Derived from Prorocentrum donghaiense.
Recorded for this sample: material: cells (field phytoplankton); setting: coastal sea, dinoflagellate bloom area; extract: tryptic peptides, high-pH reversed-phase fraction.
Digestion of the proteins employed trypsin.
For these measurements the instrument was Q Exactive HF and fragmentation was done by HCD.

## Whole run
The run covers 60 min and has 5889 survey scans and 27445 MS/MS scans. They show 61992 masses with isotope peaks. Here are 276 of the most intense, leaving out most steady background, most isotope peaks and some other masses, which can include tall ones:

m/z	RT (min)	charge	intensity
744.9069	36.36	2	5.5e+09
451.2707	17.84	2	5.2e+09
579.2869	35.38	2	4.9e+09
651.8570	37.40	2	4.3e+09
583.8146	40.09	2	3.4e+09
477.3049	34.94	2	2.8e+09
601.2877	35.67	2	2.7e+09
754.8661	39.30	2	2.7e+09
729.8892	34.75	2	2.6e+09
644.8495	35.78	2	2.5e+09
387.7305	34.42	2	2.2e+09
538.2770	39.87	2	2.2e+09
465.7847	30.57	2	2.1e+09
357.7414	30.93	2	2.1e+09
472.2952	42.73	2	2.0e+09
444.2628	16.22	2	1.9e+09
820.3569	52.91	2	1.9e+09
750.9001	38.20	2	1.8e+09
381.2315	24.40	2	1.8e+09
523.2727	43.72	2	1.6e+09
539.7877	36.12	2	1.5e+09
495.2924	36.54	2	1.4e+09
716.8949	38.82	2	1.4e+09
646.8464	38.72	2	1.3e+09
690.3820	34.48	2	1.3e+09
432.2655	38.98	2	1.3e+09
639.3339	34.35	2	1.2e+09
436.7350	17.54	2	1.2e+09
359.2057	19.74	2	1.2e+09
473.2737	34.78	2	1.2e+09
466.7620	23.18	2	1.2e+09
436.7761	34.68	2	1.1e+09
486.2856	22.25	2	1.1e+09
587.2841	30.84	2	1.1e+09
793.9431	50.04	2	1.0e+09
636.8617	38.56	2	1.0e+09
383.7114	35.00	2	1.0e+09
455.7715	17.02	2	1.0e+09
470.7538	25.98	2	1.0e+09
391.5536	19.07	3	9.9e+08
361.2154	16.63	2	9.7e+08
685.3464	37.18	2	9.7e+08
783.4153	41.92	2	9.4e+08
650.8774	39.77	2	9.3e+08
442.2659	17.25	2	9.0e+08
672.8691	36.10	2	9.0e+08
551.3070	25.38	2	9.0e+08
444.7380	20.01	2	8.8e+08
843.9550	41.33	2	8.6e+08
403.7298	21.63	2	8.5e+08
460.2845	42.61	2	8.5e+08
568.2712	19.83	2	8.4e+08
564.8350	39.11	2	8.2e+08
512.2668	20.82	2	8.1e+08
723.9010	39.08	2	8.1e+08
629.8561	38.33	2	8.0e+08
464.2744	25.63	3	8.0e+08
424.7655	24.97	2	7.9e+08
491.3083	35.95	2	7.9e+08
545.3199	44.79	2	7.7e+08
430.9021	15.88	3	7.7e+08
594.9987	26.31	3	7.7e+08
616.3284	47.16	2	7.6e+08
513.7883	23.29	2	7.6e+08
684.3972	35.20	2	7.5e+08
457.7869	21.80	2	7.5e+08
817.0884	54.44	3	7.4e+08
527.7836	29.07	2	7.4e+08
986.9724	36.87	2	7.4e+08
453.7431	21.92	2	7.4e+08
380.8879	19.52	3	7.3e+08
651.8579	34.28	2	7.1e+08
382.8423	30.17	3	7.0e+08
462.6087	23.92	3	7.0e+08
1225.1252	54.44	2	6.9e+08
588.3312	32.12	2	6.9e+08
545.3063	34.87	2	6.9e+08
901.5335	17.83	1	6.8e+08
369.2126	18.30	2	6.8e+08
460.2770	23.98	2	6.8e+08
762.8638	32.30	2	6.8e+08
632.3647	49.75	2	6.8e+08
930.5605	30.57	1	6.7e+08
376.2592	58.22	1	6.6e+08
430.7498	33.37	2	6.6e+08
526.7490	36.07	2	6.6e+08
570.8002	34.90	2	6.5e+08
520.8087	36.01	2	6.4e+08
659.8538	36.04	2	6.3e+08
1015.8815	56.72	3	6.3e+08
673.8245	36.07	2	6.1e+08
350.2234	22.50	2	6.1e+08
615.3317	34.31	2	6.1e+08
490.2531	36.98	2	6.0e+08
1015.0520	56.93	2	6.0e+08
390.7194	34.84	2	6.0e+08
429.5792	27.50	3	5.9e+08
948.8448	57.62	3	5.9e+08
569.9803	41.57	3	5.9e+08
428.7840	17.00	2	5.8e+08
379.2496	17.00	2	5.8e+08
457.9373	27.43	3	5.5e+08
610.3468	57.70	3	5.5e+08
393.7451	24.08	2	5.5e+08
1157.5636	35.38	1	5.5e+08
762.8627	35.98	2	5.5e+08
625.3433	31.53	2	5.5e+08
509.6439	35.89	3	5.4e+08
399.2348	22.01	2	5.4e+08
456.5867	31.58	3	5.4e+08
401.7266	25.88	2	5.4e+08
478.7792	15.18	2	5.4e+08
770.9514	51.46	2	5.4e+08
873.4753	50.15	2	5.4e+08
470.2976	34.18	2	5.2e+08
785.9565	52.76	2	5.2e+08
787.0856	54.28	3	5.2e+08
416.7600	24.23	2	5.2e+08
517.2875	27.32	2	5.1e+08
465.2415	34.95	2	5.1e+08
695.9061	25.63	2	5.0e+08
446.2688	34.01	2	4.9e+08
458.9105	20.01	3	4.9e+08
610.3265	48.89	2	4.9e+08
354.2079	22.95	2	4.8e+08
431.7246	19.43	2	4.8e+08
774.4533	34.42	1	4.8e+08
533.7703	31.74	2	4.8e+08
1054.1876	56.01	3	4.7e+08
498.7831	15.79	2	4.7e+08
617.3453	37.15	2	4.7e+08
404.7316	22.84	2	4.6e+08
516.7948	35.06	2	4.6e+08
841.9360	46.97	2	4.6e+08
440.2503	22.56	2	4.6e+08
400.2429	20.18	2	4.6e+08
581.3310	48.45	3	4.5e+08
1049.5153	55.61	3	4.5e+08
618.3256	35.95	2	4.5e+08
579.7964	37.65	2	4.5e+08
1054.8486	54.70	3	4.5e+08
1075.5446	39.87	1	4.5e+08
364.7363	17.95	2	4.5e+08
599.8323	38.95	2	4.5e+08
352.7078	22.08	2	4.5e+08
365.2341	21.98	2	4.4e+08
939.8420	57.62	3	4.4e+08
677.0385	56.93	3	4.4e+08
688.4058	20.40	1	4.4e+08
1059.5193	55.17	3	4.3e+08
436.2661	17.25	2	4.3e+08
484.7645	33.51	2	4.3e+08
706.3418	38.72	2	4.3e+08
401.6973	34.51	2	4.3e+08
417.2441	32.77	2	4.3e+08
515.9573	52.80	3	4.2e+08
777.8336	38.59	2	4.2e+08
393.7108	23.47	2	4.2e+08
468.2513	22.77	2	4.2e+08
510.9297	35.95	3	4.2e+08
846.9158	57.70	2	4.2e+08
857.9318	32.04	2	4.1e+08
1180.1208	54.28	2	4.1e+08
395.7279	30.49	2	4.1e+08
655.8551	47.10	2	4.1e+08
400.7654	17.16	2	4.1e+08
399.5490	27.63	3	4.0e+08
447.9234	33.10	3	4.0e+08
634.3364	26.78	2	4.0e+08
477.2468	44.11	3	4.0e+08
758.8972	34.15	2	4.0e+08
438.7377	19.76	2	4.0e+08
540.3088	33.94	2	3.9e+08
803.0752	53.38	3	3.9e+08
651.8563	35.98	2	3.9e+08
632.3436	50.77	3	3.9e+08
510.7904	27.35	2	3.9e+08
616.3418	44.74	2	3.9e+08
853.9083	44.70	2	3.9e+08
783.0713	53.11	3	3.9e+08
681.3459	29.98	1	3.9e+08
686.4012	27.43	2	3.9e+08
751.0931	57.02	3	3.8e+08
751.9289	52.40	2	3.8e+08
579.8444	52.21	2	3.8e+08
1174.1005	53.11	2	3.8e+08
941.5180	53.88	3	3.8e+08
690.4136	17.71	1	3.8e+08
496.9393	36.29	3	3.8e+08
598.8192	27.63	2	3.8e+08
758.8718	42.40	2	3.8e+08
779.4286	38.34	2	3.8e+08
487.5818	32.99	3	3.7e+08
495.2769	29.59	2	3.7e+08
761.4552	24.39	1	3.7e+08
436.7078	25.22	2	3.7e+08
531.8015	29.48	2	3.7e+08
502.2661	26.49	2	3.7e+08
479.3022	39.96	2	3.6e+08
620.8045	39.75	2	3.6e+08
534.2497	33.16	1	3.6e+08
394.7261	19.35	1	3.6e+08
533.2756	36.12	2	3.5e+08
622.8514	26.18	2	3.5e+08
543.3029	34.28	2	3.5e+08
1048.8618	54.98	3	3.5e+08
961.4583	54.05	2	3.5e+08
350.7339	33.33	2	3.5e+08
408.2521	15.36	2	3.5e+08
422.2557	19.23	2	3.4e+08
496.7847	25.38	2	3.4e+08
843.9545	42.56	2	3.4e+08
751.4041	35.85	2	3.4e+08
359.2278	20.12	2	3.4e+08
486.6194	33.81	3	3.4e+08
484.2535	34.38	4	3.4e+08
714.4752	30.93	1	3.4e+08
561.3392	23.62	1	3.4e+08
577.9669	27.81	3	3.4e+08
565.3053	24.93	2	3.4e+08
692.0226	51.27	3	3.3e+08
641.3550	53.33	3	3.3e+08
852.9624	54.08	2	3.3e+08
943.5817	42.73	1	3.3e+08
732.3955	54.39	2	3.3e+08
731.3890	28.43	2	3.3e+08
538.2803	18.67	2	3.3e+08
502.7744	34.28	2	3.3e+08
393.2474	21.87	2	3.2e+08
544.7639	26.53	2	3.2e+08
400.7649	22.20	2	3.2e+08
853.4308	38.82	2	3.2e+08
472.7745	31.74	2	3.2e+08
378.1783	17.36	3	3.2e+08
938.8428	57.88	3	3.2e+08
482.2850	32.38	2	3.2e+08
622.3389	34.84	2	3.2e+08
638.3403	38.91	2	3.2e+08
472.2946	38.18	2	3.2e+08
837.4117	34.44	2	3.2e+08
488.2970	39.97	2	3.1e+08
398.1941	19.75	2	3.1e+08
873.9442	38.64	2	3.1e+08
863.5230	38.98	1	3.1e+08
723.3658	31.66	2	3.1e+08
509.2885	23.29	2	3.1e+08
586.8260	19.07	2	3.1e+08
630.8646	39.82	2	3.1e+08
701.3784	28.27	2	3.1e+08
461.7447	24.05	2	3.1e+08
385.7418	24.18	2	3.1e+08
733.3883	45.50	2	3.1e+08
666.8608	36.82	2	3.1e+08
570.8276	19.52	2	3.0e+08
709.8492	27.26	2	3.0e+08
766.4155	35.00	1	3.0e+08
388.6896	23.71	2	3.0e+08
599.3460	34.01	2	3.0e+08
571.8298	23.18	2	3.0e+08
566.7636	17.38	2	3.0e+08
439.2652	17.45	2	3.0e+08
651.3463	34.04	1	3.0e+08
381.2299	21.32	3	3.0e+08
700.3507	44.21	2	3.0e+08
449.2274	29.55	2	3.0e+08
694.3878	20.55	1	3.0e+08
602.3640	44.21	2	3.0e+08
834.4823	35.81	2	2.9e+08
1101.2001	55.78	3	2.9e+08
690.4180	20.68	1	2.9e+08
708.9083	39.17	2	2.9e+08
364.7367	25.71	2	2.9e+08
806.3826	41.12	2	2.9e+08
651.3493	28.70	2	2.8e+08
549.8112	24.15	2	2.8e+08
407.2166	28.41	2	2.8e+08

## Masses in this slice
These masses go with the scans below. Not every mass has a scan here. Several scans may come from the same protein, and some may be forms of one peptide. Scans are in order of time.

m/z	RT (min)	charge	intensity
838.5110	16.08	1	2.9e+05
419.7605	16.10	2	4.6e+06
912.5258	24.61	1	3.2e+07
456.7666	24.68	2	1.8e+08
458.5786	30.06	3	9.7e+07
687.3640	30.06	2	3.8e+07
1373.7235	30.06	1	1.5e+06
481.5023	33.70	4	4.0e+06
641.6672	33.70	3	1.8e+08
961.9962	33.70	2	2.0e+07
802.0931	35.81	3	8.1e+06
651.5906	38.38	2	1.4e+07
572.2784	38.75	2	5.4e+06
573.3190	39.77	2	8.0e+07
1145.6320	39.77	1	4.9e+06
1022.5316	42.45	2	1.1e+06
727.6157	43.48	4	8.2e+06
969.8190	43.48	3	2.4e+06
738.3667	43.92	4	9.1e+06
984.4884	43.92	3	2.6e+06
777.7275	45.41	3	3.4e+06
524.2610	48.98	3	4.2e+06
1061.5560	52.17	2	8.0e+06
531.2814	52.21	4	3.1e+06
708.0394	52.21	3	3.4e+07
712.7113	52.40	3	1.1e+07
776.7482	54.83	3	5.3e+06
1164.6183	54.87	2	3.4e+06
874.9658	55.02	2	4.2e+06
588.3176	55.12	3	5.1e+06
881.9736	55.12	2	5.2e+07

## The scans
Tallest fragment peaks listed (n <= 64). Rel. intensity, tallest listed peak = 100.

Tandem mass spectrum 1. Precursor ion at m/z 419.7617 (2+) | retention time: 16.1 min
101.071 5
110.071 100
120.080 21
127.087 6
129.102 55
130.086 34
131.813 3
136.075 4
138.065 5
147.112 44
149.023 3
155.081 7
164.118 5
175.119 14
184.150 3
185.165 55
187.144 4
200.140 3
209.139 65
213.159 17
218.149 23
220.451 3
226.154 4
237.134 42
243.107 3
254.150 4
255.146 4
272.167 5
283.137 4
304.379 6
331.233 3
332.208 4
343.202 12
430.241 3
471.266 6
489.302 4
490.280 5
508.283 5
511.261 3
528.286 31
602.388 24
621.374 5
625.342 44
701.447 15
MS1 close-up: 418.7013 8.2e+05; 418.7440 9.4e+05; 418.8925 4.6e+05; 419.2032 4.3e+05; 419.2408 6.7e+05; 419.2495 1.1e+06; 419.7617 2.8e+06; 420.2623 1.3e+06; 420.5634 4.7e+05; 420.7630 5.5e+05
Annotation:
110.071	H immonium
129.102	y1-18
130.086	y1-17
147.112	y1
185.165	VI-28 internal
200.140	y2-18
209.139	a2
213.159	VI internal
218.149	y2
237.134	b2
331.233	y3
332.208	b3-18
489.302	y5
490.280	b5-18
508.283	b5
602.388	y6
621.374	b6
701.447	y7
Proposed sequence: HVIGTLAK, 99%
From: Sister chromatid cohesion protein (PCOR1329_LOCUS78635, A0ABN9XPE7, Prorocentrum cordatum)

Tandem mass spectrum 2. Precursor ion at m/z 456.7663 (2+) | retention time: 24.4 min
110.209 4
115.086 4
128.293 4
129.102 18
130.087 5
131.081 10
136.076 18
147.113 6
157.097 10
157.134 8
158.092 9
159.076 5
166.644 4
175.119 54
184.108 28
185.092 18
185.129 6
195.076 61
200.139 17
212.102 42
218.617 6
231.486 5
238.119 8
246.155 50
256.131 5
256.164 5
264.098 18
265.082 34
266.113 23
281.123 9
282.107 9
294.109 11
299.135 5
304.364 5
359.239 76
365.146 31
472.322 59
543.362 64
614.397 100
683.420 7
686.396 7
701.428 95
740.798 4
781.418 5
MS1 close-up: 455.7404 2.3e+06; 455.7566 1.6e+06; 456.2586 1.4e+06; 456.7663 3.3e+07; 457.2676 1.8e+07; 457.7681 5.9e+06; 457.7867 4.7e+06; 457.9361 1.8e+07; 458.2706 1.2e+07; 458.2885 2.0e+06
Annotation:
131.081	SA-28 internal
157.097	PS-28 internal
157.134	AL-28 internal
158.092	y1-17
159.076	SA internal
175.119	y1
184.108	a2
185.092	PS internal
185.129	AL internal
195.076	b2-17
212.102	b2
238.119	PSA-18 internal
246.155	y2
256.131	PSA internal
256.164	AAL internal
281.123	b3-18
282.107	b3-17
299.135	b3
359.239	y3
472.322	y4
543.362	y5
614.397	y6
683.420	y7-18
701.428	y7
Proposed sequence: NPSAALIAR, 95% or NPSAALLAR, 5%
From: RRM domain-containing protein (PCOR1329_LOCUS36616, A0ABN9T8K2, Prorocentrum cordatum)

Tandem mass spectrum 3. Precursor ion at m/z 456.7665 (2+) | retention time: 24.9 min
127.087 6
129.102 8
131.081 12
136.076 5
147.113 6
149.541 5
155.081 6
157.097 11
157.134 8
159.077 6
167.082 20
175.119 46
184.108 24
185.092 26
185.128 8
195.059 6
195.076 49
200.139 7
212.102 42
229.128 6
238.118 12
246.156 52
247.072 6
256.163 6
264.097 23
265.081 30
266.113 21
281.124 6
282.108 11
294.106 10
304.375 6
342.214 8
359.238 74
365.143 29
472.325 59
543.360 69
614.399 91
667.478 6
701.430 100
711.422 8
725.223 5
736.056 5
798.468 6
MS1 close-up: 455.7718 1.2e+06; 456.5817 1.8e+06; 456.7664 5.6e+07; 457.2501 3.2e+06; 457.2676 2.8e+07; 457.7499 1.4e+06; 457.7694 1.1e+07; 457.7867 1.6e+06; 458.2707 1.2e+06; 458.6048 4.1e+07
The same precursor as scan 2. Shared peaks include that scan's b2, y1, y2, y3, y4, y5, y6 and y7.
Annotation:
131.081	SA-28 internal
157.097	PS-28 internal
157.134	AL-28 internal
159.077	SA internal
167.082	PS-18 internal
175.119	y1
184.108	a2
185.092	PS internal
185.128	AL internal
195.076	b2-17
212.102	b2
229.128	y2-17
246.156	y2
281.124	b3-18
282.108	b3-17
342.214	y3-17
359.238	y3
472.325	y4
543.360	y5
614.399	y6
701.430	y7
Proposed sequence: NPSAALIAR, 95% or NPSAALLAR, 5%
From: RRM domain-containing protein (PCOR1329_LOCUS36616, A0ABN9T8K2, Prorocentrum cordatum)

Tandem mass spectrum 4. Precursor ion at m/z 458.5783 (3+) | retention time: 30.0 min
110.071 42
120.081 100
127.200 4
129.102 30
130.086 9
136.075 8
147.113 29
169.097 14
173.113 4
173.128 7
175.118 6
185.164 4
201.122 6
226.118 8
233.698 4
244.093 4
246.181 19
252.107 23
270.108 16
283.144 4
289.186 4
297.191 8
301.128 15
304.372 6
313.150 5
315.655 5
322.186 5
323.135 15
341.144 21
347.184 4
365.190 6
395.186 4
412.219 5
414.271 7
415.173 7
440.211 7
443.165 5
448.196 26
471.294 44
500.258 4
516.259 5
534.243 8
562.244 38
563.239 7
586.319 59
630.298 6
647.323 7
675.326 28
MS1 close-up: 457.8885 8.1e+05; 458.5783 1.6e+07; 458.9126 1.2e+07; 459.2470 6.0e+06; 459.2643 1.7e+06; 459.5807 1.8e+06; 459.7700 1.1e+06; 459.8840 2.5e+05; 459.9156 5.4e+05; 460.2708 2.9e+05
Annotation:
110.071	H immonium
120.081	F immonium
129.102	y1-18
130.086	y1-17
136.075	Y immonium
147.113	y1
169.097	PA internal
226.118	GPA internal
246.181	y2
252.107	HN internal
270.108	DGP internal
283.144	a2
301.128	YH internal
341.144	DGPA internal
414.271	y4
415.173	YHN internal
448.196	b3
471.294	y5
534.243	a4
562.244	b4
586.319	y6
675.326	b5
Proposed sequence: FYHNIIDGPAVK, 99%
From: a variant or close relative of Cytochrome b5 heme-binding domain-containing protein (PCOR1329_LOCUS5604, A0ABN9PSL7, Prorocentrum cordatum)

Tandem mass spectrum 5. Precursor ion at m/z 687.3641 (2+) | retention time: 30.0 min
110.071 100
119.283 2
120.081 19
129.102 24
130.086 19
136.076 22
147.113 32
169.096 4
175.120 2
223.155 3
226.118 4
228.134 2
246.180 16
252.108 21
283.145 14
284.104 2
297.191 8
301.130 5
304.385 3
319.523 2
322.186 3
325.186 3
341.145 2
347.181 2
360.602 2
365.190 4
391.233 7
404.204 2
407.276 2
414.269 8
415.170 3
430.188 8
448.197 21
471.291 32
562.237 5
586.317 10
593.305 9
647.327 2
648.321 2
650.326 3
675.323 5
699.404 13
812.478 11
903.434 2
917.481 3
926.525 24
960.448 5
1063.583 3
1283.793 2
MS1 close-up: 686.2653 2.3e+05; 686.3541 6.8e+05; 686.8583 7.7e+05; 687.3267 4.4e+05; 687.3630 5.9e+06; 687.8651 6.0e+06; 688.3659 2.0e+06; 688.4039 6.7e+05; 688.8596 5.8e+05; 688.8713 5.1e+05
Same neutral mass as scan 4, in a different charge state and at about the same time. The peaks in common include that scan's b3, b4, b5, y1, y2, y4, y5 and y6.
Annotation:
110.071	H immonium
120.081	F immonium
129.102	y1-18
130.086	y1-17
136.076	Y immonium
147.113	y1
169.096	PA internal
226.118	GPA internal
228.134	NI internal
246.180	y2
252.108	HN internal
283.145	a2
301.130	YH internal
325.186	GPAV internal
341.145	DGPA internal
365.190	HNI internal
414.269	y4
415.170	YHN internal
430.188	b3-18
448.197	b3
471.291	y5
562.237	b4
586.317	y6
647.327	a5
675.323	b5
699.404	y7
812.478	y8
903.434	b7
926.525	y9
960.448	b8
1063.583	y10
Proposed sequence: FYHNIIDGPAVK, 99%
From: a variant or close relative of Cytochrome b5 heme-binding domain-containing protein (PCOR1329_LOCUS5604, A0ABN9PSL7, Prorocentrum cordatum)

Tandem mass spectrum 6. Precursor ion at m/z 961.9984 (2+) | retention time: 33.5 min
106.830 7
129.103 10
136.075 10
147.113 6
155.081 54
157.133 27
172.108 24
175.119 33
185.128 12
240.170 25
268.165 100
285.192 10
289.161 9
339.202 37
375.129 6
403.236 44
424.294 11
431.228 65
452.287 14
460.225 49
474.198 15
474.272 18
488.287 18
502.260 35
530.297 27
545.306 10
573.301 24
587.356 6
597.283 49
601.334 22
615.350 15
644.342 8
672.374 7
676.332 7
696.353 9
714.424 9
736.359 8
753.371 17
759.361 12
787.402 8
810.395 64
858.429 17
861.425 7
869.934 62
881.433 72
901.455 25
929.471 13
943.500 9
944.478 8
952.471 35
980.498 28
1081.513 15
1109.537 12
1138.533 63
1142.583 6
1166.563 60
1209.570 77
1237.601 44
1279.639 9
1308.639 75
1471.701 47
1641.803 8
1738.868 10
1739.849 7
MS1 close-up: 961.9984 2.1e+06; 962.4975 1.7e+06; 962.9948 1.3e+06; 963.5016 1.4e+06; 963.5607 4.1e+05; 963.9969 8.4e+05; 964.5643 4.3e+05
Annotation:
136.075	Y immonium
155.081	PG internal
157.133	a2
175.119	y1
185.128	b2
268.165	IPG internal
289.161	y2
339.202	b4
424.294	a5
431.228	PGLY internal
452.287	b5
460.225	y4
573.301	PGLYAA internal
587.356	a6
597.283	y5
615.350	b6
696.353	y6
736.359	y15^2+
753.371	y7
810.395	y8
861.425	y18-17^2+
869.934	y18^2+
881.433	y9
980.498	y10
1109.537	y11
1166.563	y12
1237.601	y13
1308.639	y14
1471.701	y15
1641.803	y17
1738.868	y18
Proposed sequence: AIPGLYAAGEVAGGVHGNNR, 99%
From: Cytochrome b5 heme-binding domain-containing protein (PCOR1329_LOCUS5604, A0ABN9PSL7, Prorocentrum cordatum)

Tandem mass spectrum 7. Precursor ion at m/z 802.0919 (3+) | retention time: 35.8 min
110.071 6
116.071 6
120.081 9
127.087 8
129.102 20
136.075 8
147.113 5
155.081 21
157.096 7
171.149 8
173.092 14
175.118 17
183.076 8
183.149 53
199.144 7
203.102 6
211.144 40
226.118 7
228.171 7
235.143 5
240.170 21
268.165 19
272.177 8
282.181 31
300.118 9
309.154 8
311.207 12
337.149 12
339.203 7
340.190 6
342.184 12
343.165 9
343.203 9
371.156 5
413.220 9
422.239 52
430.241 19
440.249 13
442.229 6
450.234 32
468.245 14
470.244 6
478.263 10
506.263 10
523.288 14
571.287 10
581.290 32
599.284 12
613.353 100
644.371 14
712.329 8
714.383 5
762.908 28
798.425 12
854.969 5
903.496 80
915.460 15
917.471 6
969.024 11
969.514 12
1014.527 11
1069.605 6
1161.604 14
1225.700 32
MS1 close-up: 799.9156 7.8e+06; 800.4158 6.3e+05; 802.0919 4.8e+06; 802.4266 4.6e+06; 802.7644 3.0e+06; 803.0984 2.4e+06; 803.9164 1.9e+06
Annotation:
173.092	a2
175.118	y1
183.076	b2-18
226.118	AGP internal
268.165	GPI internal
282.181	PLA internal
300.118	PSD internal
337.149	b4-18
339.203	AGPI internal
342.184	PIM internal
371.156	APSD internal
413.220	MPLA internal
440.249	a5
450.234	b5-18
468.245	b5
571.287	a6
581.290	PLAPSD internal
599.284	b6
613.353	y11^2+
714.383	y13^2+
762.908	y14^2+
798.425	y15^2+
854.969	y16^2+
903.496	y17^2+
969.024	y18^2+
1225.700	y11
Proposed sequence: EAGPIMPLAPSDPSTTVQIRPAR, 90%
From: Uncharacterized protein (PCOR1329_LOCUS15451, A0ABN9QYN7, Prorocentrum cordatum)

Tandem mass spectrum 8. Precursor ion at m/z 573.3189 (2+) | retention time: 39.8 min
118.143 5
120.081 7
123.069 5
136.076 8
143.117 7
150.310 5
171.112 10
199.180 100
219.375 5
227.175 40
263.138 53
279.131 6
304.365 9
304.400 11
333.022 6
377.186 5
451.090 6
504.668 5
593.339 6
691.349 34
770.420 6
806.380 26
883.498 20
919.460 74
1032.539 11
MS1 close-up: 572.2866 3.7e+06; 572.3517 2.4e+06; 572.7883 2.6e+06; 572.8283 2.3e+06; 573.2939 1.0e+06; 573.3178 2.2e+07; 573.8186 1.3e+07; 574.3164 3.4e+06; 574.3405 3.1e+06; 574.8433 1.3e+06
Annotation:
120.081	F immonium
199.180	a2
227.175	b2
263.138	y2
691.349	y6
806.380	y7
883.498	b8
919.460	y8
1032.539	y9
Proposed sequence: LLLDSRANPF, 99%
From: Ankyrin repeat domain-containing protein (PCOR1329_LOCUS79571, A0ABN9XTP6, Prorocentrum cordatum)

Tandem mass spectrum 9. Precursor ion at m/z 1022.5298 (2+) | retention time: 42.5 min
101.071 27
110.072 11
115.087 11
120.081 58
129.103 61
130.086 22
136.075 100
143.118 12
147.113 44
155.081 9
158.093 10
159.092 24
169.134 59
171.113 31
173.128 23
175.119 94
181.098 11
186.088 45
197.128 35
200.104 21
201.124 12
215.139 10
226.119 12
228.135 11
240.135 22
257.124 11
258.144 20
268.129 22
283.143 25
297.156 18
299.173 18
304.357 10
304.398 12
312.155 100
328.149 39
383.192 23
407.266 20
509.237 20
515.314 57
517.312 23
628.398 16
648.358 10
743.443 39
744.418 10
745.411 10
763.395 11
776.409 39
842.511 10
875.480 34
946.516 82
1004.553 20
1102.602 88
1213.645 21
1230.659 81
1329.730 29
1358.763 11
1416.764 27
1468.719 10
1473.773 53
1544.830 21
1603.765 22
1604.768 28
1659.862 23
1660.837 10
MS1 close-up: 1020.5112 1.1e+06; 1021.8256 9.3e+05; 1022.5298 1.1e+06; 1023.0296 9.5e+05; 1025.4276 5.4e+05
Annotation:
101.071	Q immonium
158.093	y1-17
175.119	y1
228.135	GVA internal
258.144	a3
268.129	b3-18
299.173	AVQ internal
312.155	PVD internal
383.192	PVDA internal
517.312	y5
648.358	y6
776.409	y7
875.480	y8
946.516	y9
1102.602	y11
1213.645	y12-17
1230.659	y12
1329.730	y13
1416.764	y14
1473.773	y15
1544.830	y16
1659.862	y17
Proposed sequence: STPVDAGSVQGVAVQMGTALR, 99%
From: Uncharacterized protein (PCOR1329_LOCUS18789, A0ABN9R9F1, Prorocentrum cordatum)

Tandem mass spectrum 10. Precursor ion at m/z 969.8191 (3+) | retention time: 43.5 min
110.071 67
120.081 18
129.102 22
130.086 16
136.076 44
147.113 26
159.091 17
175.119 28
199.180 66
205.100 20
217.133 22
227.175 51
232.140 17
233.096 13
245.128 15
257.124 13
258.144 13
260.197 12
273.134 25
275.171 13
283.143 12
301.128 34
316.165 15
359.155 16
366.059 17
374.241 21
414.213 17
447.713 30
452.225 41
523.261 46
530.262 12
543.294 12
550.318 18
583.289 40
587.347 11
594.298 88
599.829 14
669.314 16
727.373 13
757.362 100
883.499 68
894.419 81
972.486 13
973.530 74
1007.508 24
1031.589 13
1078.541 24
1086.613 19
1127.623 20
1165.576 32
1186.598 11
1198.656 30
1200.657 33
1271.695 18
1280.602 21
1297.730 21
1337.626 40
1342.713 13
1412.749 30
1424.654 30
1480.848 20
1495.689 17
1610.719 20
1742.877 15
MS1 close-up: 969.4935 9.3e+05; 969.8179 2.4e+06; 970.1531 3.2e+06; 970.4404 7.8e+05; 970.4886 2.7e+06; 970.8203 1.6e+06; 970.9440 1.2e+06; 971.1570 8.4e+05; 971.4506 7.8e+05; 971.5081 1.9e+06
Annotation:
110.071	H immonium
120.081	F immonium
136.076	Y immonium
175.119	y1
199.180	a2
217.133	PF-28 internal
227.175	b2
232.140	y2
245.128	PF internal
273.134	HY-28 internal
301.128	HY internal
316.165	PFA internal
414.213	LHY internal
447.713	y8^2+
452.225	y4
523.261	y5
530.262	PFAVD internal
583.289	y11^2+
594.298	y6
599.829	b11^2+
669.314	y13^2+
757.362	y7
883.499	b8
894.419	y8
1007.508	y9
1078.541	y10
1127.623	b10
1165.576	y11
1198.656	b11
1280.602	y12
1297.730	b12
1337.626	y13
1412.749	b13
1424.654	y14
1495.689	y15
1610.719	y16
1742.877	b17
Proposed sequence: LLLDSRANPFAVDASGN(+0.98)SALHYAAGYGR, 99%
From: Ankyrin repeat domain-containing protein (PCOR1329_LOCUS79571, A0ABN9XTP6, Prorocentrum cordatum)

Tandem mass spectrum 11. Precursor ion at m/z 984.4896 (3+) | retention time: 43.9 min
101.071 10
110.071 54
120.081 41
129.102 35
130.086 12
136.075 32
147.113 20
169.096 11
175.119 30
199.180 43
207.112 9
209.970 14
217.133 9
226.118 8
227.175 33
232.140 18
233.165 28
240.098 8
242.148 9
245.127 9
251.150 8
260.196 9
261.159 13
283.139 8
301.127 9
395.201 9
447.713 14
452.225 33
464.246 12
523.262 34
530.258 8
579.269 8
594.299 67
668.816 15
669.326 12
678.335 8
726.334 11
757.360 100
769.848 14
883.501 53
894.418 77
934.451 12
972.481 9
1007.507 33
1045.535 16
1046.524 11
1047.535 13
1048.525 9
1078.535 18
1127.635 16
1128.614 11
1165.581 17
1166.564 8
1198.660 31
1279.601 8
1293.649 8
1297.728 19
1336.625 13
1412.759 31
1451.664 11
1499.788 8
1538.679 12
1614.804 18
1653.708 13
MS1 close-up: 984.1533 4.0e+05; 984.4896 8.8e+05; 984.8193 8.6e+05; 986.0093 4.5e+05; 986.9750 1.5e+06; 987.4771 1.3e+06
Annotation:
110.071	H immonium
120.081	F immonium
136.075	Y immonium
175.119	y1
199.180	a2
217.133	PF-28 internal
227.175	b2
232.140	y2
245.127	PF internal
251.150	LH internal
283.139	ANP internal
301.127	HY internal
395.201	y3
447.713	y8^2+
452.225	y4
523.262	y5
530.258	PFAVD internal
594.299	y6
668.816	y13^2+
726.334	y14^2+
757.360	y7
769.848	y15^2+
883.501	b8
894.418	y8
972.481	b19^2+
1007.507	y9
1078.535	y10
1127.635	b10
1165.581	y11
1198.660	b11
1279.601	y12
1297.728	b12
1336.625	y13
1412.759	b13
1451.664	y14
1499.788	b14
1538.679	y15
1614.804	b15
1653.708	y16
Proposed sequence: LLLDSRANPFAVDSN(+0.98)GNSALHYAAGYGR with an M+1 precursor, 90%
From: a variant or close relative of Ankyrin repeat domain-containing protein (PCOR1329_LOCUS79571, A0ABN9XTP6, Prorocentrum cordatum)

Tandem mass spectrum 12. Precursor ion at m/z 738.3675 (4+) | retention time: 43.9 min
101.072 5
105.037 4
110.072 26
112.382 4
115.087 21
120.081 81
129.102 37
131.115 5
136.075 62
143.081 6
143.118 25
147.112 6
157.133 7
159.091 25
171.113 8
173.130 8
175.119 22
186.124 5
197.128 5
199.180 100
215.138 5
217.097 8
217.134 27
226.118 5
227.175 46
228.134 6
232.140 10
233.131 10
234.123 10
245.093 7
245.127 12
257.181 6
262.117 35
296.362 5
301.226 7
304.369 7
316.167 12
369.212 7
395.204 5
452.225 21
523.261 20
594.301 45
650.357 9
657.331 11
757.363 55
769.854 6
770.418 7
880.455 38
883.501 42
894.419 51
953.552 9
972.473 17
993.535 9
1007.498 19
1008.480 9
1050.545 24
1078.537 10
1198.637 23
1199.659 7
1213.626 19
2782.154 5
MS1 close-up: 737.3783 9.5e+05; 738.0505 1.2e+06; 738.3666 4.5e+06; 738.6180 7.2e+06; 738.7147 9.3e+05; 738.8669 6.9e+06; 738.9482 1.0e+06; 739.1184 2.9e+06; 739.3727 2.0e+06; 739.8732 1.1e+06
Annotation:
110.072	H immonium
115.087	AA-28 internal
120.081	F immonium
136.075	Y immonium
143.081	AA internal
143.118	AV-28 internal
171.113	AV internal
175.119	y1
199.180	a2
217.134	PF-28 internal
227.175	b2
232.140	y2
245.127	PF internal
316.167	PFA internal
395.204	y3
452.225	y4
523.261	y5
594.301	y6
757.363	y7
769.854	y15^2+
883.501	b8
894.419	y8
972.473	b19^2+
1007.498	y9
1078.537	y10
Proposed sequence: LLLDSRANPFAVDSN(+0.98)GNSALHYAAGYGR, 75% or LLLDSRANPFAVDSNGN(+0.98)SALHYAAGYGR, 15%
From: a variant or close relative of Ankyrin repeat domain-containing protein (PCOR1329_LOCUS79571, A0ABN9XTP6, Prorocentrum cordatum)

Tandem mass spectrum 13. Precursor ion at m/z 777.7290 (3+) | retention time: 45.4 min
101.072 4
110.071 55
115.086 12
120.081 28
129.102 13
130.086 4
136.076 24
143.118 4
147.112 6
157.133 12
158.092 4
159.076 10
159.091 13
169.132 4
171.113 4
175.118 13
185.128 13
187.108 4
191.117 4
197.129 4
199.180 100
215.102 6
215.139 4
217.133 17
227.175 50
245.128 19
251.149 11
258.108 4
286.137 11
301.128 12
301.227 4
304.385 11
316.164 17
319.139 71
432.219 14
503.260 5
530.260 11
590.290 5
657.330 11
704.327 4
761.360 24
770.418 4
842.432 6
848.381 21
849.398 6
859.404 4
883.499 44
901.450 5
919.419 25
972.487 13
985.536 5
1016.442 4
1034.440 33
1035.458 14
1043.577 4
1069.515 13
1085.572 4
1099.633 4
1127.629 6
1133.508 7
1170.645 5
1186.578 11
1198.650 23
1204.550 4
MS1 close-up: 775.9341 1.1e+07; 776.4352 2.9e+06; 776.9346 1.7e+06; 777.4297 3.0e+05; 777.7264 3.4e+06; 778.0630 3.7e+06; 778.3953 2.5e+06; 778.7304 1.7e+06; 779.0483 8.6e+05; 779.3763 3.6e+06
Compared with scan 10, this peptide measures about 576.27 Da lighter. Recurring here: scan 10's b2, b8, b10 and b11. Shifted by that mass: that scan's y12 to 704.327 (y6 here), y13 to 761.360 (y7 here), y14 to 848.381 (y8 here), y15 to 919.419 (y9 here), y16 to 1034.440 (y10 here).
Annotation:
110.071	H immonium
120.081	F immonium
136.076	Y immonium
143.118	AV-28 internal
157.133	AL-28 internal
159.076	AS internal
171.113	AV internal
185.128	AL internal
187.108	VD-28 internal
199.180	a2
215.102	VD internal
217.133	PF-28 internal
227.175	b2
245.128	PF internal
251.149	LH internal
286.137	AVD internal
301.128	y2-18
316.164	PFA internal
319.139	y2
432.219	y3
503.260	y4
530.260	PFAVD internal
590.290	y5
704.327	y6
761.360	y7
848.381	y8
883.499	b8
919.419	y9
1016.442	y10-18
1034.440	y10
1127.629	b10
1133.508	y11
1198.650	b11
1204.550	y12
Proposed sequence: LLLDSRANPFAVDASGNSALHY, 99%
From: Ankyrin repeat domain-containing protein (PCOR1329_LOCUS79571, A0ABN9XTP6, Prorocentrum cordatum)

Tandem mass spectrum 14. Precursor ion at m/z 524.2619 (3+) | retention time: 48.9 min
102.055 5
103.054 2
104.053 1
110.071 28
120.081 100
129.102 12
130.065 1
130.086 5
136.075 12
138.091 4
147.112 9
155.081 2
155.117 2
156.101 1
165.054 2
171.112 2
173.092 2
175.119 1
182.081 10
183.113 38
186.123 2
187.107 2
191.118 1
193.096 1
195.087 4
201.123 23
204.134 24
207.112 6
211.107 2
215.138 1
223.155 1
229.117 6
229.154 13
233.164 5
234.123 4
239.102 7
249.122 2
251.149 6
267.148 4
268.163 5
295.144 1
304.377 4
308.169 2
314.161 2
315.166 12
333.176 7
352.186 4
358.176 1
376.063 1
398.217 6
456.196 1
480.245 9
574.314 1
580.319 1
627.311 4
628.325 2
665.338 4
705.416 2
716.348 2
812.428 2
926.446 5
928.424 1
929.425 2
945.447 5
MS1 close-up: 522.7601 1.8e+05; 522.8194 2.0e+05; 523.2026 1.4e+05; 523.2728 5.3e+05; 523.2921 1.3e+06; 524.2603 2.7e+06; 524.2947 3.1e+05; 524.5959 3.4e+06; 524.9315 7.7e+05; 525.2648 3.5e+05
Annotation:
102.055	a1
110.071	H immonium
120.081	F immonium
129.102	y1-18
130.086	y1-17
147.112	y1
186.123	y2-18
187.107	y2-17
195.087	HG internal
201.123	a2
204.134	y2
211.107	b2-18
223.155	LH-28 internal
229.117	b2
251.149	LH internal
267.148	FF-28 internal
295.144	FF internal
308.169	LHG internal
314.161	y5^2+
315.166	y3-18
333.176	y3
358.176	b3-18
398.217	FLH internal
456.196	HGFN internal
480.245	y4
627.311	y5
665.338	b6-18
926.446	b8-18
928.424	y8-17
929.425	y8-17 iso1
945.447	y8
Proposed sequence: EVFLHGFNFFEGK, 99%
From: Uncharacterized protein (PCOR1329_LOCUS67577, A0ABN9WI66, Prorocentrum cordatum)

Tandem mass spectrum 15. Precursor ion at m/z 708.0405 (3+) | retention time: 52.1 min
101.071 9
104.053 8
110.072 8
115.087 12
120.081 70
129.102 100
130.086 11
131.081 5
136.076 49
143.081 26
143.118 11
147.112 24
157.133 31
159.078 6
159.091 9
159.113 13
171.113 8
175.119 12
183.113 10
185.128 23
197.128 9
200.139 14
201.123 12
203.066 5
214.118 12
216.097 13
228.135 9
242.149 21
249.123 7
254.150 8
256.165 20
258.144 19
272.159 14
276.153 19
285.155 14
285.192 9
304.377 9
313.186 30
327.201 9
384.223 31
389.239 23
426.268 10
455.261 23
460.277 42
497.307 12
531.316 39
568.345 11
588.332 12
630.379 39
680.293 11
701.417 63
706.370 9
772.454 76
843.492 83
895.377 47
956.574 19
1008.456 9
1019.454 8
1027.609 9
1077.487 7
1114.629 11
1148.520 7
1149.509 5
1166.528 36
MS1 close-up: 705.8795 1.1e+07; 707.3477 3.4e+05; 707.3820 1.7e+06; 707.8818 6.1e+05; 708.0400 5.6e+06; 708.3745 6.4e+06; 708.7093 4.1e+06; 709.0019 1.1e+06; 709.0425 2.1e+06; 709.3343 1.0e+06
Annotation:
115.087	AA-28 internal
120.081	F immonium
129.102	y1-18
130.086	y1-17
131.081	SA-28 internal
143.081	AA internal
143.118	AV-28 internal
147.112	y1
157.133	AI-28 internal
159.078	SA internal
171.113	AV internal
183.113	IS-18 internal
185.128	AI internal
200.139	NI-28 internal
201.123	IS internal
203.066	SD internal
214.118	AAA internal
216.097	TN internal
228.135	NI internal
242.149	AAV internal
254.150	ISA-18 internal
256.165	AIA internal
258.144	y2-18
272.159	ISA internal
276.153	y2
313.186	AAAV internal
327.201	AIAA internal
389.239	y3
460.277	y4
531.316	y5
630.379	y6
680.293	b6
701.417	y7
772.454	y8
843.492	y9
895.377	b8
956.574	y10
1008.456	b9
1027.609	y11
1077.487	b10-18
1148.520	b11-18
1149.509	b11-17
1166.528	b11
Proposed sequence: FKSDSDTNISAIAAAVAAIEK, 99%
From: Uncharacterized protein (PCOR1329_LOCUS36283, A0ABN9T7B2, Prorocentrum cordatum)

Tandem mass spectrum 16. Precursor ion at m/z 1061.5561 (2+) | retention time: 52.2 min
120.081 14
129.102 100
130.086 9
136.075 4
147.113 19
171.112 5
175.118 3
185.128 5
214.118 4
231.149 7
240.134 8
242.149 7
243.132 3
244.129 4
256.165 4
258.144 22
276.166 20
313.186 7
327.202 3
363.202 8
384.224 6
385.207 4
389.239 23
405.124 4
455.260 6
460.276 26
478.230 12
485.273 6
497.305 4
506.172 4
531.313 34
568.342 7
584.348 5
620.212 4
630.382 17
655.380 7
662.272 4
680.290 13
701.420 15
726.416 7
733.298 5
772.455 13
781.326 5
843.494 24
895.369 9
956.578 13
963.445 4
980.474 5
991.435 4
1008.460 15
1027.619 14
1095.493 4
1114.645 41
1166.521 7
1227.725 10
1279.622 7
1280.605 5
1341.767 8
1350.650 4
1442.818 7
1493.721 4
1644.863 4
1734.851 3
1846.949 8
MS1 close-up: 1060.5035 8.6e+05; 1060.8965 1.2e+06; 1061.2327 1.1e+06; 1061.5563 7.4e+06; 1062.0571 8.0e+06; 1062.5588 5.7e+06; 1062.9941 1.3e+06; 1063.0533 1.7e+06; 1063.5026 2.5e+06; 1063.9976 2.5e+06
Same neutral mass as scan 15, at another charge and at about the same time. Shared peaks include that scan's y4, y5, y6, y7, y8, y9, y10 and y11.
Annotation:
120.081	F immonium
129.102	y1-18
130.086	y1-17
147.113	y1
171.112	AV internal
185.128	AI internal
214.118	AAA internal
242.149	AAV internal
243.132	IE internal
256.165	AIA internal
258.144	y2-18
276.166	b2
313.186	AAAV internal
327.202	AIAA internal
363.202	b3
385.207	AAIE internal
389.239	y3
405.124	SDSD internal
460.276	y4
478.230	b4
531.313	y5
630.382	y6
662.272	b6-18
680.290	b6
701.420	y7
772.455	y8
781.326	b7
843.494	y9
895.369	b8
956.578	y10
991.435	b9-17
1008.460	b9
1027.619	y11
1095.493	b10
1114.645	y12
1166.521	b11
1227.725	y13
1279.622	b12
1341.767	y14
1350.650	b13
1442.818	y15
1644.863	y17
1846.949	b19
Proposed sequence: FKSDSDTNISAIAAAVAAIEK, 99%
From: Uncharacterized protein (PCOR1329_LOCUS36283, A0ABN9T7B2, Prorocentrum cordatum)

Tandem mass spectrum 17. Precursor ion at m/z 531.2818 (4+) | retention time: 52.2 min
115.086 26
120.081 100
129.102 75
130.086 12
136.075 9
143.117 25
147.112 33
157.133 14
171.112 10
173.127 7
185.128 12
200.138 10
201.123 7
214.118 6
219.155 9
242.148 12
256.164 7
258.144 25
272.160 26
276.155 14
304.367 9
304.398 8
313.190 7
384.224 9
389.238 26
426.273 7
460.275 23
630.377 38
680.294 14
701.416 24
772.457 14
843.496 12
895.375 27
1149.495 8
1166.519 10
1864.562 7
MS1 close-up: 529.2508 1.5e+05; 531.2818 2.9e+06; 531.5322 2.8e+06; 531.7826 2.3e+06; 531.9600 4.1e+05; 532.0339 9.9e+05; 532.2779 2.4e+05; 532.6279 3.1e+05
Same neutral mass as scan 16, in a different charge state and at about the same time. The peaks in common include scan 16's b11, y1, y3, y4, y6, y7, y8 and y9.
Annotation:
120.081	F immonium
129.102	y1-18
130.086	y1-17
143.117	AV-28 internal
147.112	y1
157.133	AI-28 internal
171.112	AV internal
173.127	IS-28 internal
185.128	AI internal
201.123	IS internal
214.118	AAA internal
242.148	AAV internal
256.164	AIA internal
258.144	y2-18
272.160	ISA internal
276.155	y2
389.238	y3
460.275	y4
630.377	y6
680.294	b6
701.416	y7
772.457	y8
843.496	y9
895.375	b8
1149.495	b11-17
1166.519	b11
Proposed sequence: FKSDSDTNISAIAAAVAAIEK, 99%
From: Uncharacterized protein (PCOR1329_LOCUS36283, A0ABN9T7B2, Prorocentrum cordatum)

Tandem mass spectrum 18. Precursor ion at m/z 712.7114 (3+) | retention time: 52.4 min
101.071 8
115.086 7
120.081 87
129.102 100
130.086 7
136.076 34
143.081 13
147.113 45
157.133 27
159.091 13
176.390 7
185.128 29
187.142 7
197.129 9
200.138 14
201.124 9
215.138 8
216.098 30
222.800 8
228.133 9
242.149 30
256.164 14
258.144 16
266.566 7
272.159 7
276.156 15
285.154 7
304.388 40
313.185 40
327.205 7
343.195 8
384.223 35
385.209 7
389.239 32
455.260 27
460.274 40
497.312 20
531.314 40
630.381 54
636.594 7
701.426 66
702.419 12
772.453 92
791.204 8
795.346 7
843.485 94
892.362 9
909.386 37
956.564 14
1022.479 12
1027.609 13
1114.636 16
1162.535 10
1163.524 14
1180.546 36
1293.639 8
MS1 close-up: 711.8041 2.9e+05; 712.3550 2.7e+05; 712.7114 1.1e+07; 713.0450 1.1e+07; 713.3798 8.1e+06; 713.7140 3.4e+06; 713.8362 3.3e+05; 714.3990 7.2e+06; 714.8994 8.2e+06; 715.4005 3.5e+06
Annotation:
115.086	AA-28 internal
120.081	F immonium
129.102	y1-18
130.086	y1-17
143.081	AA internal
147.113	y1
157.133	AI-28 internal
185.128	AI internal
200.138	NI-28 internal
201.124	IS internal
216.098	TN internal
228.133	NI internal
242.149	AAV internal
256.164	AIA internal
258.144	y2-18
272.159	ISA internal
276.156	y2
313.185	AAAV internal
343.195	SAIA internal
385.209	AAIE internal
389.239	y3
460.274	y4
531.314	y5
630.381	y6
701.426	y7
772.453	y8
795.346	b7
843.485	y9
892.362	b8-17
909.386	b8
956.564	y10
1022.479	b9
1027.609	y11
1114.636	y12
1162.535	b11-18
1163.524	b11-17
1180.546	b11
1293.639	b12
Proposed sequence: FKSD(+14.02)SDTNISAIAAAVAAIEK, 35% or FKSDSD(+14.02)TNISAIAAAVAAIEK, 35% or FK(+14.02)SDSDTNISAIAAAVAAIEK, 20%
From: Uncharacterized protein (PCOR1329_LOCUS36283, A0ABN9T7B2, Prorocentrum cordatum)

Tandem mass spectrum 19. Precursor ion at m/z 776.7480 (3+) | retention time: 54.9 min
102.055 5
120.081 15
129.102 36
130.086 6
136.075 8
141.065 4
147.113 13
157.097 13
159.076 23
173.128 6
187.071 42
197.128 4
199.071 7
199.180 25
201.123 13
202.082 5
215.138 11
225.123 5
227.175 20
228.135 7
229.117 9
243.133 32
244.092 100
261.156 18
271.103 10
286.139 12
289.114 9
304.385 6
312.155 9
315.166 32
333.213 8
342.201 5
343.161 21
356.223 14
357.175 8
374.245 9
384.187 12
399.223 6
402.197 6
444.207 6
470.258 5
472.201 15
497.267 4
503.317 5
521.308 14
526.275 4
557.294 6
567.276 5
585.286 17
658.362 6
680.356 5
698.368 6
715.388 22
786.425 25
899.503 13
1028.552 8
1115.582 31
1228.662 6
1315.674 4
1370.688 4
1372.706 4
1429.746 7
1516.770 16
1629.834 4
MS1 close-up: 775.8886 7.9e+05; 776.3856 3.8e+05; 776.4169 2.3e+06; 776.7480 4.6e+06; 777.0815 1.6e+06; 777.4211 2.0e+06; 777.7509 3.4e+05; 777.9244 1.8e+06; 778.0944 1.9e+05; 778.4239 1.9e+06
Annotation:
102.055	E immonium
120.081	F immonium
129.102	y1-18
130.086	y1-17
147.113	y1
157.097	GV internal
159.076	a2
173.128	IS-28 internal
187.071	b2
199.180	LI-28 internal
201.123	IS internal
202.082	SGG internal
215.138	EL-28 internal
225.123	EL-18 internal
227.175	LI internal
228.135	LN internal
229.117	VE internal
243.133	EL internal
244.092	b3
261.156	y2
286.139	GVE internal
289.114	SGGS internal
315.166	a4
342.201	VEL internal
343.161	b4
357.175	AGVE internal
399.223	GVEL internal
444.207	a5
472.201	b5
521.308	y4
557.294	a6
567.276	b6-18
585.286	b6
658.362	y5
680.356	b7-18
698.368	b7
715.388	y6
786.425	y7
899.503	y8
1028.552	y9
1115.582	y10
1228.662	y11
1372.706	y13
1429.746	y14
1516.770	y15
Proposed sequence: DAGVELIISGGSISEIAGHFLNK with an M+1 precursor, 99%
From: Uncharacterized protein (PCOR1329_LOCUS823, A0ABN9PB20, Prorocentrum cordatum)

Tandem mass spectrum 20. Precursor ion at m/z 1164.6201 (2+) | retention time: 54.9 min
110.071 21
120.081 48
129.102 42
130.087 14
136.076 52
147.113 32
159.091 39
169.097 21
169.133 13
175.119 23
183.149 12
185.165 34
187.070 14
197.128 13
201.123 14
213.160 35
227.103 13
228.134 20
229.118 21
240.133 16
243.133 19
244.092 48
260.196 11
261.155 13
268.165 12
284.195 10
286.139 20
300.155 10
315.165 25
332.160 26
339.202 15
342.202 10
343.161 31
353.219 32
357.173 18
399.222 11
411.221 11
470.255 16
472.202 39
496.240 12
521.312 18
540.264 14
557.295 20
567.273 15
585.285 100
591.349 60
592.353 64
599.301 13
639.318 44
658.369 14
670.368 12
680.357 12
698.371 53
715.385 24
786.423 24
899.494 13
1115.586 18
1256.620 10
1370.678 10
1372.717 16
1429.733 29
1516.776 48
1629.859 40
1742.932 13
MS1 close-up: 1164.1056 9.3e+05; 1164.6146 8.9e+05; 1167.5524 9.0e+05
Annotation:
110.071	H immonium
120.081	F immonium
129.102	y1-18
130.087	y1-17
147.113	y1
187.070	b2
201.123	IS internal
228.134	LN internal
229.118	VE internal
243.133	EL internal
244.092	b3
261.155	y2
286.139	GVE internal
315.165	a4
342.202	VEL internal
343.161	b4
357.173	AGVE internal
399.222	GVEL internal
472.202	b5
521.312	y4
557.295	a6
567.273	b6-18
585.285	b6
658.369	y5
680.357	b7-18
698.371	b7
715.385	y6
786.423	y7
899.494	y8
1115.586	y10
1372.717	y13
1429.733	y14
1516.776	y15
1629.859	y16
1742.932	y17
Proposed sequence: DAGVELIISGGSISEIAGHFLNK with an M+1 precursor, 99%
From: Uncharacterized protein (PCOR1329_LOCUS823, A0ABN9PB20, Prorocentrum cordatum)

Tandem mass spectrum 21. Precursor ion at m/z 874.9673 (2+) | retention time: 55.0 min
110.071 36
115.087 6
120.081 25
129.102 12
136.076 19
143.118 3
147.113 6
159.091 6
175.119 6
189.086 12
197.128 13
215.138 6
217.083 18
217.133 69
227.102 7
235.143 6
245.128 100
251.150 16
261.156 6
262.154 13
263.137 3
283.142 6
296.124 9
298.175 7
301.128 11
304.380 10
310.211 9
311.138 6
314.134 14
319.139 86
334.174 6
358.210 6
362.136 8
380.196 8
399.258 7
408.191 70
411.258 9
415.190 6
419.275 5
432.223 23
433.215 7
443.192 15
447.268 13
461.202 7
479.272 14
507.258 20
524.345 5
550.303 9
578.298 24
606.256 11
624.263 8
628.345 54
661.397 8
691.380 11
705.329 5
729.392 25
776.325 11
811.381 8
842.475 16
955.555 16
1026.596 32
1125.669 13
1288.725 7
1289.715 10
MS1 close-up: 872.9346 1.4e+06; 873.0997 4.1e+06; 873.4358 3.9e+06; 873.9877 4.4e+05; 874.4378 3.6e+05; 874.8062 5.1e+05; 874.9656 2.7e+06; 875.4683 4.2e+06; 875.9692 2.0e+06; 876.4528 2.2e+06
Annotation:
110.071	H immonium
120.081	F immonium
136.076	Y immonium
189.086	a2
197.128	PV internal
215.138	IT internal
217.083	b2
217.133	PF-28 internal
227.102	EP internal
235.143	YV-28 internal
245.128	PF internal
251.150	IH internal
263.137	YV internal
283.142	FY-28 internal
296.124	b3-18
298.175	TPV internal
301.128	y2-18
310.211	PVI internal
311.138	FY internal
314.134	b3
319.139	y2
334.174	YVA internal
399.258	AIIT internal
408.191	PFY internal
411.258	ITPV internal
432.223	y3
443.192	b4-18
447.268	PVIH internal
461.202	b4
507.258	PFYV internal
578.298	PFYVA internal
606.256	b5-18
624.263	b5
628.345	y5
691.380	PFYVAI internal
705.329	b6-18
729.392	y6
842.475	y7
955.555	y8
1026.596	y9
1125.669	y10
1288.725	y11
Proposed sequence: SEPFYVAIITPVIHY, 99%
From: Cytochrome b5 heme-binding domain-containing protein (PCOR1329_LOCUS5604, A0ABN9PSL7, Prorocentrum cordatum)

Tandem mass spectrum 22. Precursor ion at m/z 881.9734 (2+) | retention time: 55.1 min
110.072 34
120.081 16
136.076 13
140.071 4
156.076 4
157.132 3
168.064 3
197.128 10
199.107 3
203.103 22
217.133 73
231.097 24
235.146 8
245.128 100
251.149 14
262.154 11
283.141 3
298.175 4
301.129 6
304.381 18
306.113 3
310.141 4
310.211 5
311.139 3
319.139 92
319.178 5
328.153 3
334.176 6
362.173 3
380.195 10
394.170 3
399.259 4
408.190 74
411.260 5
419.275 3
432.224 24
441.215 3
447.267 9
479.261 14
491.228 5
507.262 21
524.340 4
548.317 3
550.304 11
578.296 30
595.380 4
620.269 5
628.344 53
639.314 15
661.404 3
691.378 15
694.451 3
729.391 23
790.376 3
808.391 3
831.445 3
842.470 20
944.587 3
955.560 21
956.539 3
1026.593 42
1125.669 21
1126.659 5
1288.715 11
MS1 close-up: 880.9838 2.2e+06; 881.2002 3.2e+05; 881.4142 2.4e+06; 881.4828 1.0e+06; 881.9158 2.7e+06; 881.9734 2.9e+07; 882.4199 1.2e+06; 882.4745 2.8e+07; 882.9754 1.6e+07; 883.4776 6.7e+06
Annotation:
110.072	H immonium
120.081	F immonium
136.076	Y immonium
197.128	PV internal
199.107	TP internal
203.103	a2
217.133	PF-28 internal
231.097	b2
245.128	PF internal
251.149	IH internal
283.141	FY-28 internal
298.175	TPV internal
301.129	y2-18
310.141	b3-18
310.211	PVI internal
311.139	FY internal
319.139	y2
328.153	b3
334.176	YVA internal
399.259	AIIT internal
408.190	PFY internal
411.260	ITPV internal
432.224	y3
447.267	PVIH internal
507.262	PFYV internal
578.296	PFYVA internal
620.269	b5-18
628.344	y5
691.378	PFYVAI internal
729.391	y6
790.376	b7-18
808.391	b7
831.445	y14^2+
842.470	y7
955.560	y8
1026.593	y9
1125.669	y10
1288.715	y11
Proposed sequence: TEPFYVAIITPVIHY, 99%
From: a variant or close relative of Cytochrome b5 heme-binding domain-containing protein (PCOR1329_LOCUS5604, A0ABN9PSL7, Prorocentrum cordatum)

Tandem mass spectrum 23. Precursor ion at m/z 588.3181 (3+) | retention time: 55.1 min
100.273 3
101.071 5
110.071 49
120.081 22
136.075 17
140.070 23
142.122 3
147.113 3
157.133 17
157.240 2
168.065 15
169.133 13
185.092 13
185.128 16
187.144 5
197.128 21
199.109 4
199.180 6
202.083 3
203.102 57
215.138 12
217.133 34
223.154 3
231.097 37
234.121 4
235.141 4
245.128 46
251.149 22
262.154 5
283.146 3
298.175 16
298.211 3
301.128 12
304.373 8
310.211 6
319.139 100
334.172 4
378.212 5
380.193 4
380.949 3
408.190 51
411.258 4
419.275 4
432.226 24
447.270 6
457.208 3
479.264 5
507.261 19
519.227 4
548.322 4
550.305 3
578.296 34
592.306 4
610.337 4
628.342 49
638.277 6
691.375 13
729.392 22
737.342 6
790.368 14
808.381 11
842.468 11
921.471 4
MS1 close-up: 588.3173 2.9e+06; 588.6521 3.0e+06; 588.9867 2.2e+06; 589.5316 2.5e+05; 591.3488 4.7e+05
The same neutral mass as scan 22, at another charge and at about the same time. Shared peaks include scan 22's b2, b7, y2, y3, y5, y6 and y7.
Annotation:
110.071	H immonium
120.081	F immonium
136.075	Y immonium
157.133	AI-28 internal
169.133	PV-28 internal
185.128	AI internal
187.144	IT-28 internal
197.128	PV internal
199.109	TP internal
203.102	a2
215.138	IT internal
217.133	PF-28 internal
223.154	IH-28 internal
231.097	b2
245.128	PF internal
251.149	IH internal
298.175	TPV internal
298.211	AII internal
301.128	y2-18
310.211	PVI internal
319.139	y2
334.172	YVA internal
408.190	PFY internal
411.258	ITPV internal
432.226	y3
447.270	PVIH internal
457.208	b4-18
507.261	PFYV internal
578.296	PFYVA internal
628.342	y5
638.277	b5
691.375	PFYVAI internal
729.392	y6
737.342	b6
790.368	b7-18
808.381	b7
842.468	y7
921.471	b8
Proposed sequence: TEPFYVAIITPVIHY, 99%
From: a variant or close relative of Cytochrome b5 heme-binding domain-containing protein (PCOR1329_LOCUS5604, A0ABN9PSL7, Prorocentrum cordatum)

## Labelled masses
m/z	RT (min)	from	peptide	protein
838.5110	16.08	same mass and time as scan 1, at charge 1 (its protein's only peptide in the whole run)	HVIGTLAK	Sister chromatid cohesion protein (A0ABN9XPE7) (rests on one peptide)
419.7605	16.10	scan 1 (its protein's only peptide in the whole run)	HVIGTLAK	Sister chromatid cohesion protein (A0ABN9XPE7) (rests on one peptide)
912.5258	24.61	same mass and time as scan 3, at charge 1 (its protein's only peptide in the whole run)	NPSAALIAR	RRM domain-containing protein (A0ABN9T8K2) (rests on one peptide)
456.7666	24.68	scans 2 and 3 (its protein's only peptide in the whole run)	NPSAALIAR	RRM domain-containing protein (A0ABN9T8K2) (rests on one peptide)
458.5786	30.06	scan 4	FYHNIIDGPAVK	a variant or close relative of Cytochrome b5 heme-binding domain-containing protein (A0ABN9PSL7)
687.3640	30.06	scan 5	FYHNIIDGPAVK	a variant or close relative of Cytochrome b5 heme-binding domain-containing protein (A0ABN9PSL7)
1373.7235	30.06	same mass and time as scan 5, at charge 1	FYHNIIDGPAVK	a variant or close relative of Cytochrome b5 heme-binding domain-containing protein (A0ABN9PSL7)
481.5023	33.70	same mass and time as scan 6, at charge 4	AIPGLYAAGEVAGGVHGNNR	Cytochrome b5 heme-binding domain-containing protein (A0ABN9PSL7)
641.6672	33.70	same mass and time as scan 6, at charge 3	AIPGLYAAGEVAGGVHGNNR	Cytochrome b5 heme-binding domain-containing protein (A0ABN9PSL7)
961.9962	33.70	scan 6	AIPGLYAAGEVAGGVHGNNR	Cytochrome b5 heme-binding domain-containing protein (A0ABN9PSL7)
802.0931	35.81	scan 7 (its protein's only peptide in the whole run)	EAGPIMPLAPSDPSTTVQIRPAR	Uncharacterized protein (A0ABN9QYN7) (rests on one peptide)
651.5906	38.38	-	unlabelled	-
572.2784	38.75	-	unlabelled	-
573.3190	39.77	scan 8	LLLDSRANPF	Ankyrin repeat domain-containing protein (A0ABN9XTP6)
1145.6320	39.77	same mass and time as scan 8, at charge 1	LLLDSRANPF	Ankyrin repeat domain-containing protein (A0ABN9XTP6)
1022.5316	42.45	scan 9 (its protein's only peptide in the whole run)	STPVDAGSVQGVAVQMGTALR	Uncharacterized protein (A0ABN9R9F1) (rests on one peptide)
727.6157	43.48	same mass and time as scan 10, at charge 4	LLLDSRANPFAVDASGN(+0.98)SALHYAAGYGR	Ankyrin repeat domain-containing protein (A0ABN9XTP6)
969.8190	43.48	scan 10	LLLDSRANPFAVDASGN(+0.98)SALHYAAGYGR	Ankyrin repeat domain-containing protein (A0ABN9XTP6)
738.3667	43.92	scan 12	LLLDSRANPFAVDSN(+0.98)GNSALHYAAGYGR (uncertain)	a variant or close relative of Ankyrin repeat domain-containing protein (A0ABN9XTP6)
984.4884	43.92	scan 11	LLLDSRANPFAVDSN(+0.98)GNSALHYAAGYGR with an M+1 precursor	a variant or close relative of Ankyrin repeat domain-containing protein (A0ABN9XTP6)
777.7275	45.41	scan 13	LLLDSRANPFAVDASGNSALHY	Ankyrin repeat domain-containing protein (A0ABN9XTP6)
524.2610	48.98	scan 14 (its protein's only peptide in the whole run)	EVFLHGFNFFEGK	Uncharacterized protein (A0ABN9WI66) (rests on one peptide)
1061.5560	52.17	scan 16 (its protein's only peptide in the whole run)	FKSDSDTNISAIAAAVAAIEK	Uncharacterized protein (A0ABN9T7B2) (rests on one peptide)
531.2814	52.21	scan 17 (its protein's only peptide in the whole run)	FKSDSDTNISAIAAAVAAIEK	Uncharacterized protein (A0ABN9T7B2) (rests on one peptide)
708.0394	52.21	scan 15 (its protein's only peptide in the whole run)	FKSDSDTNISAIAAAVAAIEK	Uncharacterized protein (A0ABN9T7B2) (rests on one peptide)
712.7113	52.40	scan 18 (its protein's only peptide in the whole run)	FKSD(+14.02)SDTNISAIAAAVAAIEK (site uncertain)	Uncharacterized protein (A0ABN9T7B2) (rests on one peptide)
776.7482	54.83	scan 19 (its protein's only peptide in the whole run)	DAGVELIISGGSISEIAGHFLNK with an M+1 precursor	Uncharacterized protein (A0ABN9PB20) (rests on one peptide)
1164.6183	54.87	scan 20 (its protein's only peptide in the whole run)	DAGVELIISGGSISEIAGHFLNK with an M+1 precursor	Uncharacterized protein (A0ABN9PB20) (rests on one peptide)
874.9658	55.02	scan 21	SEPFYVAIITPVIHY	Cytochrome b5 heme-binding domain-containing protein (A0ABN9PSL7)
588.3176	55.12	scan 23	TEPFYVAIITPVIHY	a variant or close relative of Cytochrome b5 heme-binding domain-containing protein (A0ABN9PSL7)
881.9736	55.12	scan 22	TEPFYVAIITPVIHY	a variant or close relative of Cytochrome b5 heme-binding domain-containing protein (A0ABN9PSL7)

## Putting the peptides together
- Scans 4, 5, 6, 21, 22 and 23: 4 peptides of Cytochrome b5 heme-binding domain-containing protein (PCOR1329_LOCUS5604, A0ABN9PSL7, Prorocentrum cordatum) or of its close relatives.
- Scans 8, 10, 11, 12 and 13: 4 peptides of Ankyrin repeat domain-containing protein (PCOR1329_LOCUS79571, A0ABN9XTP6, Prorocentrum cordatum) or of its close relatives.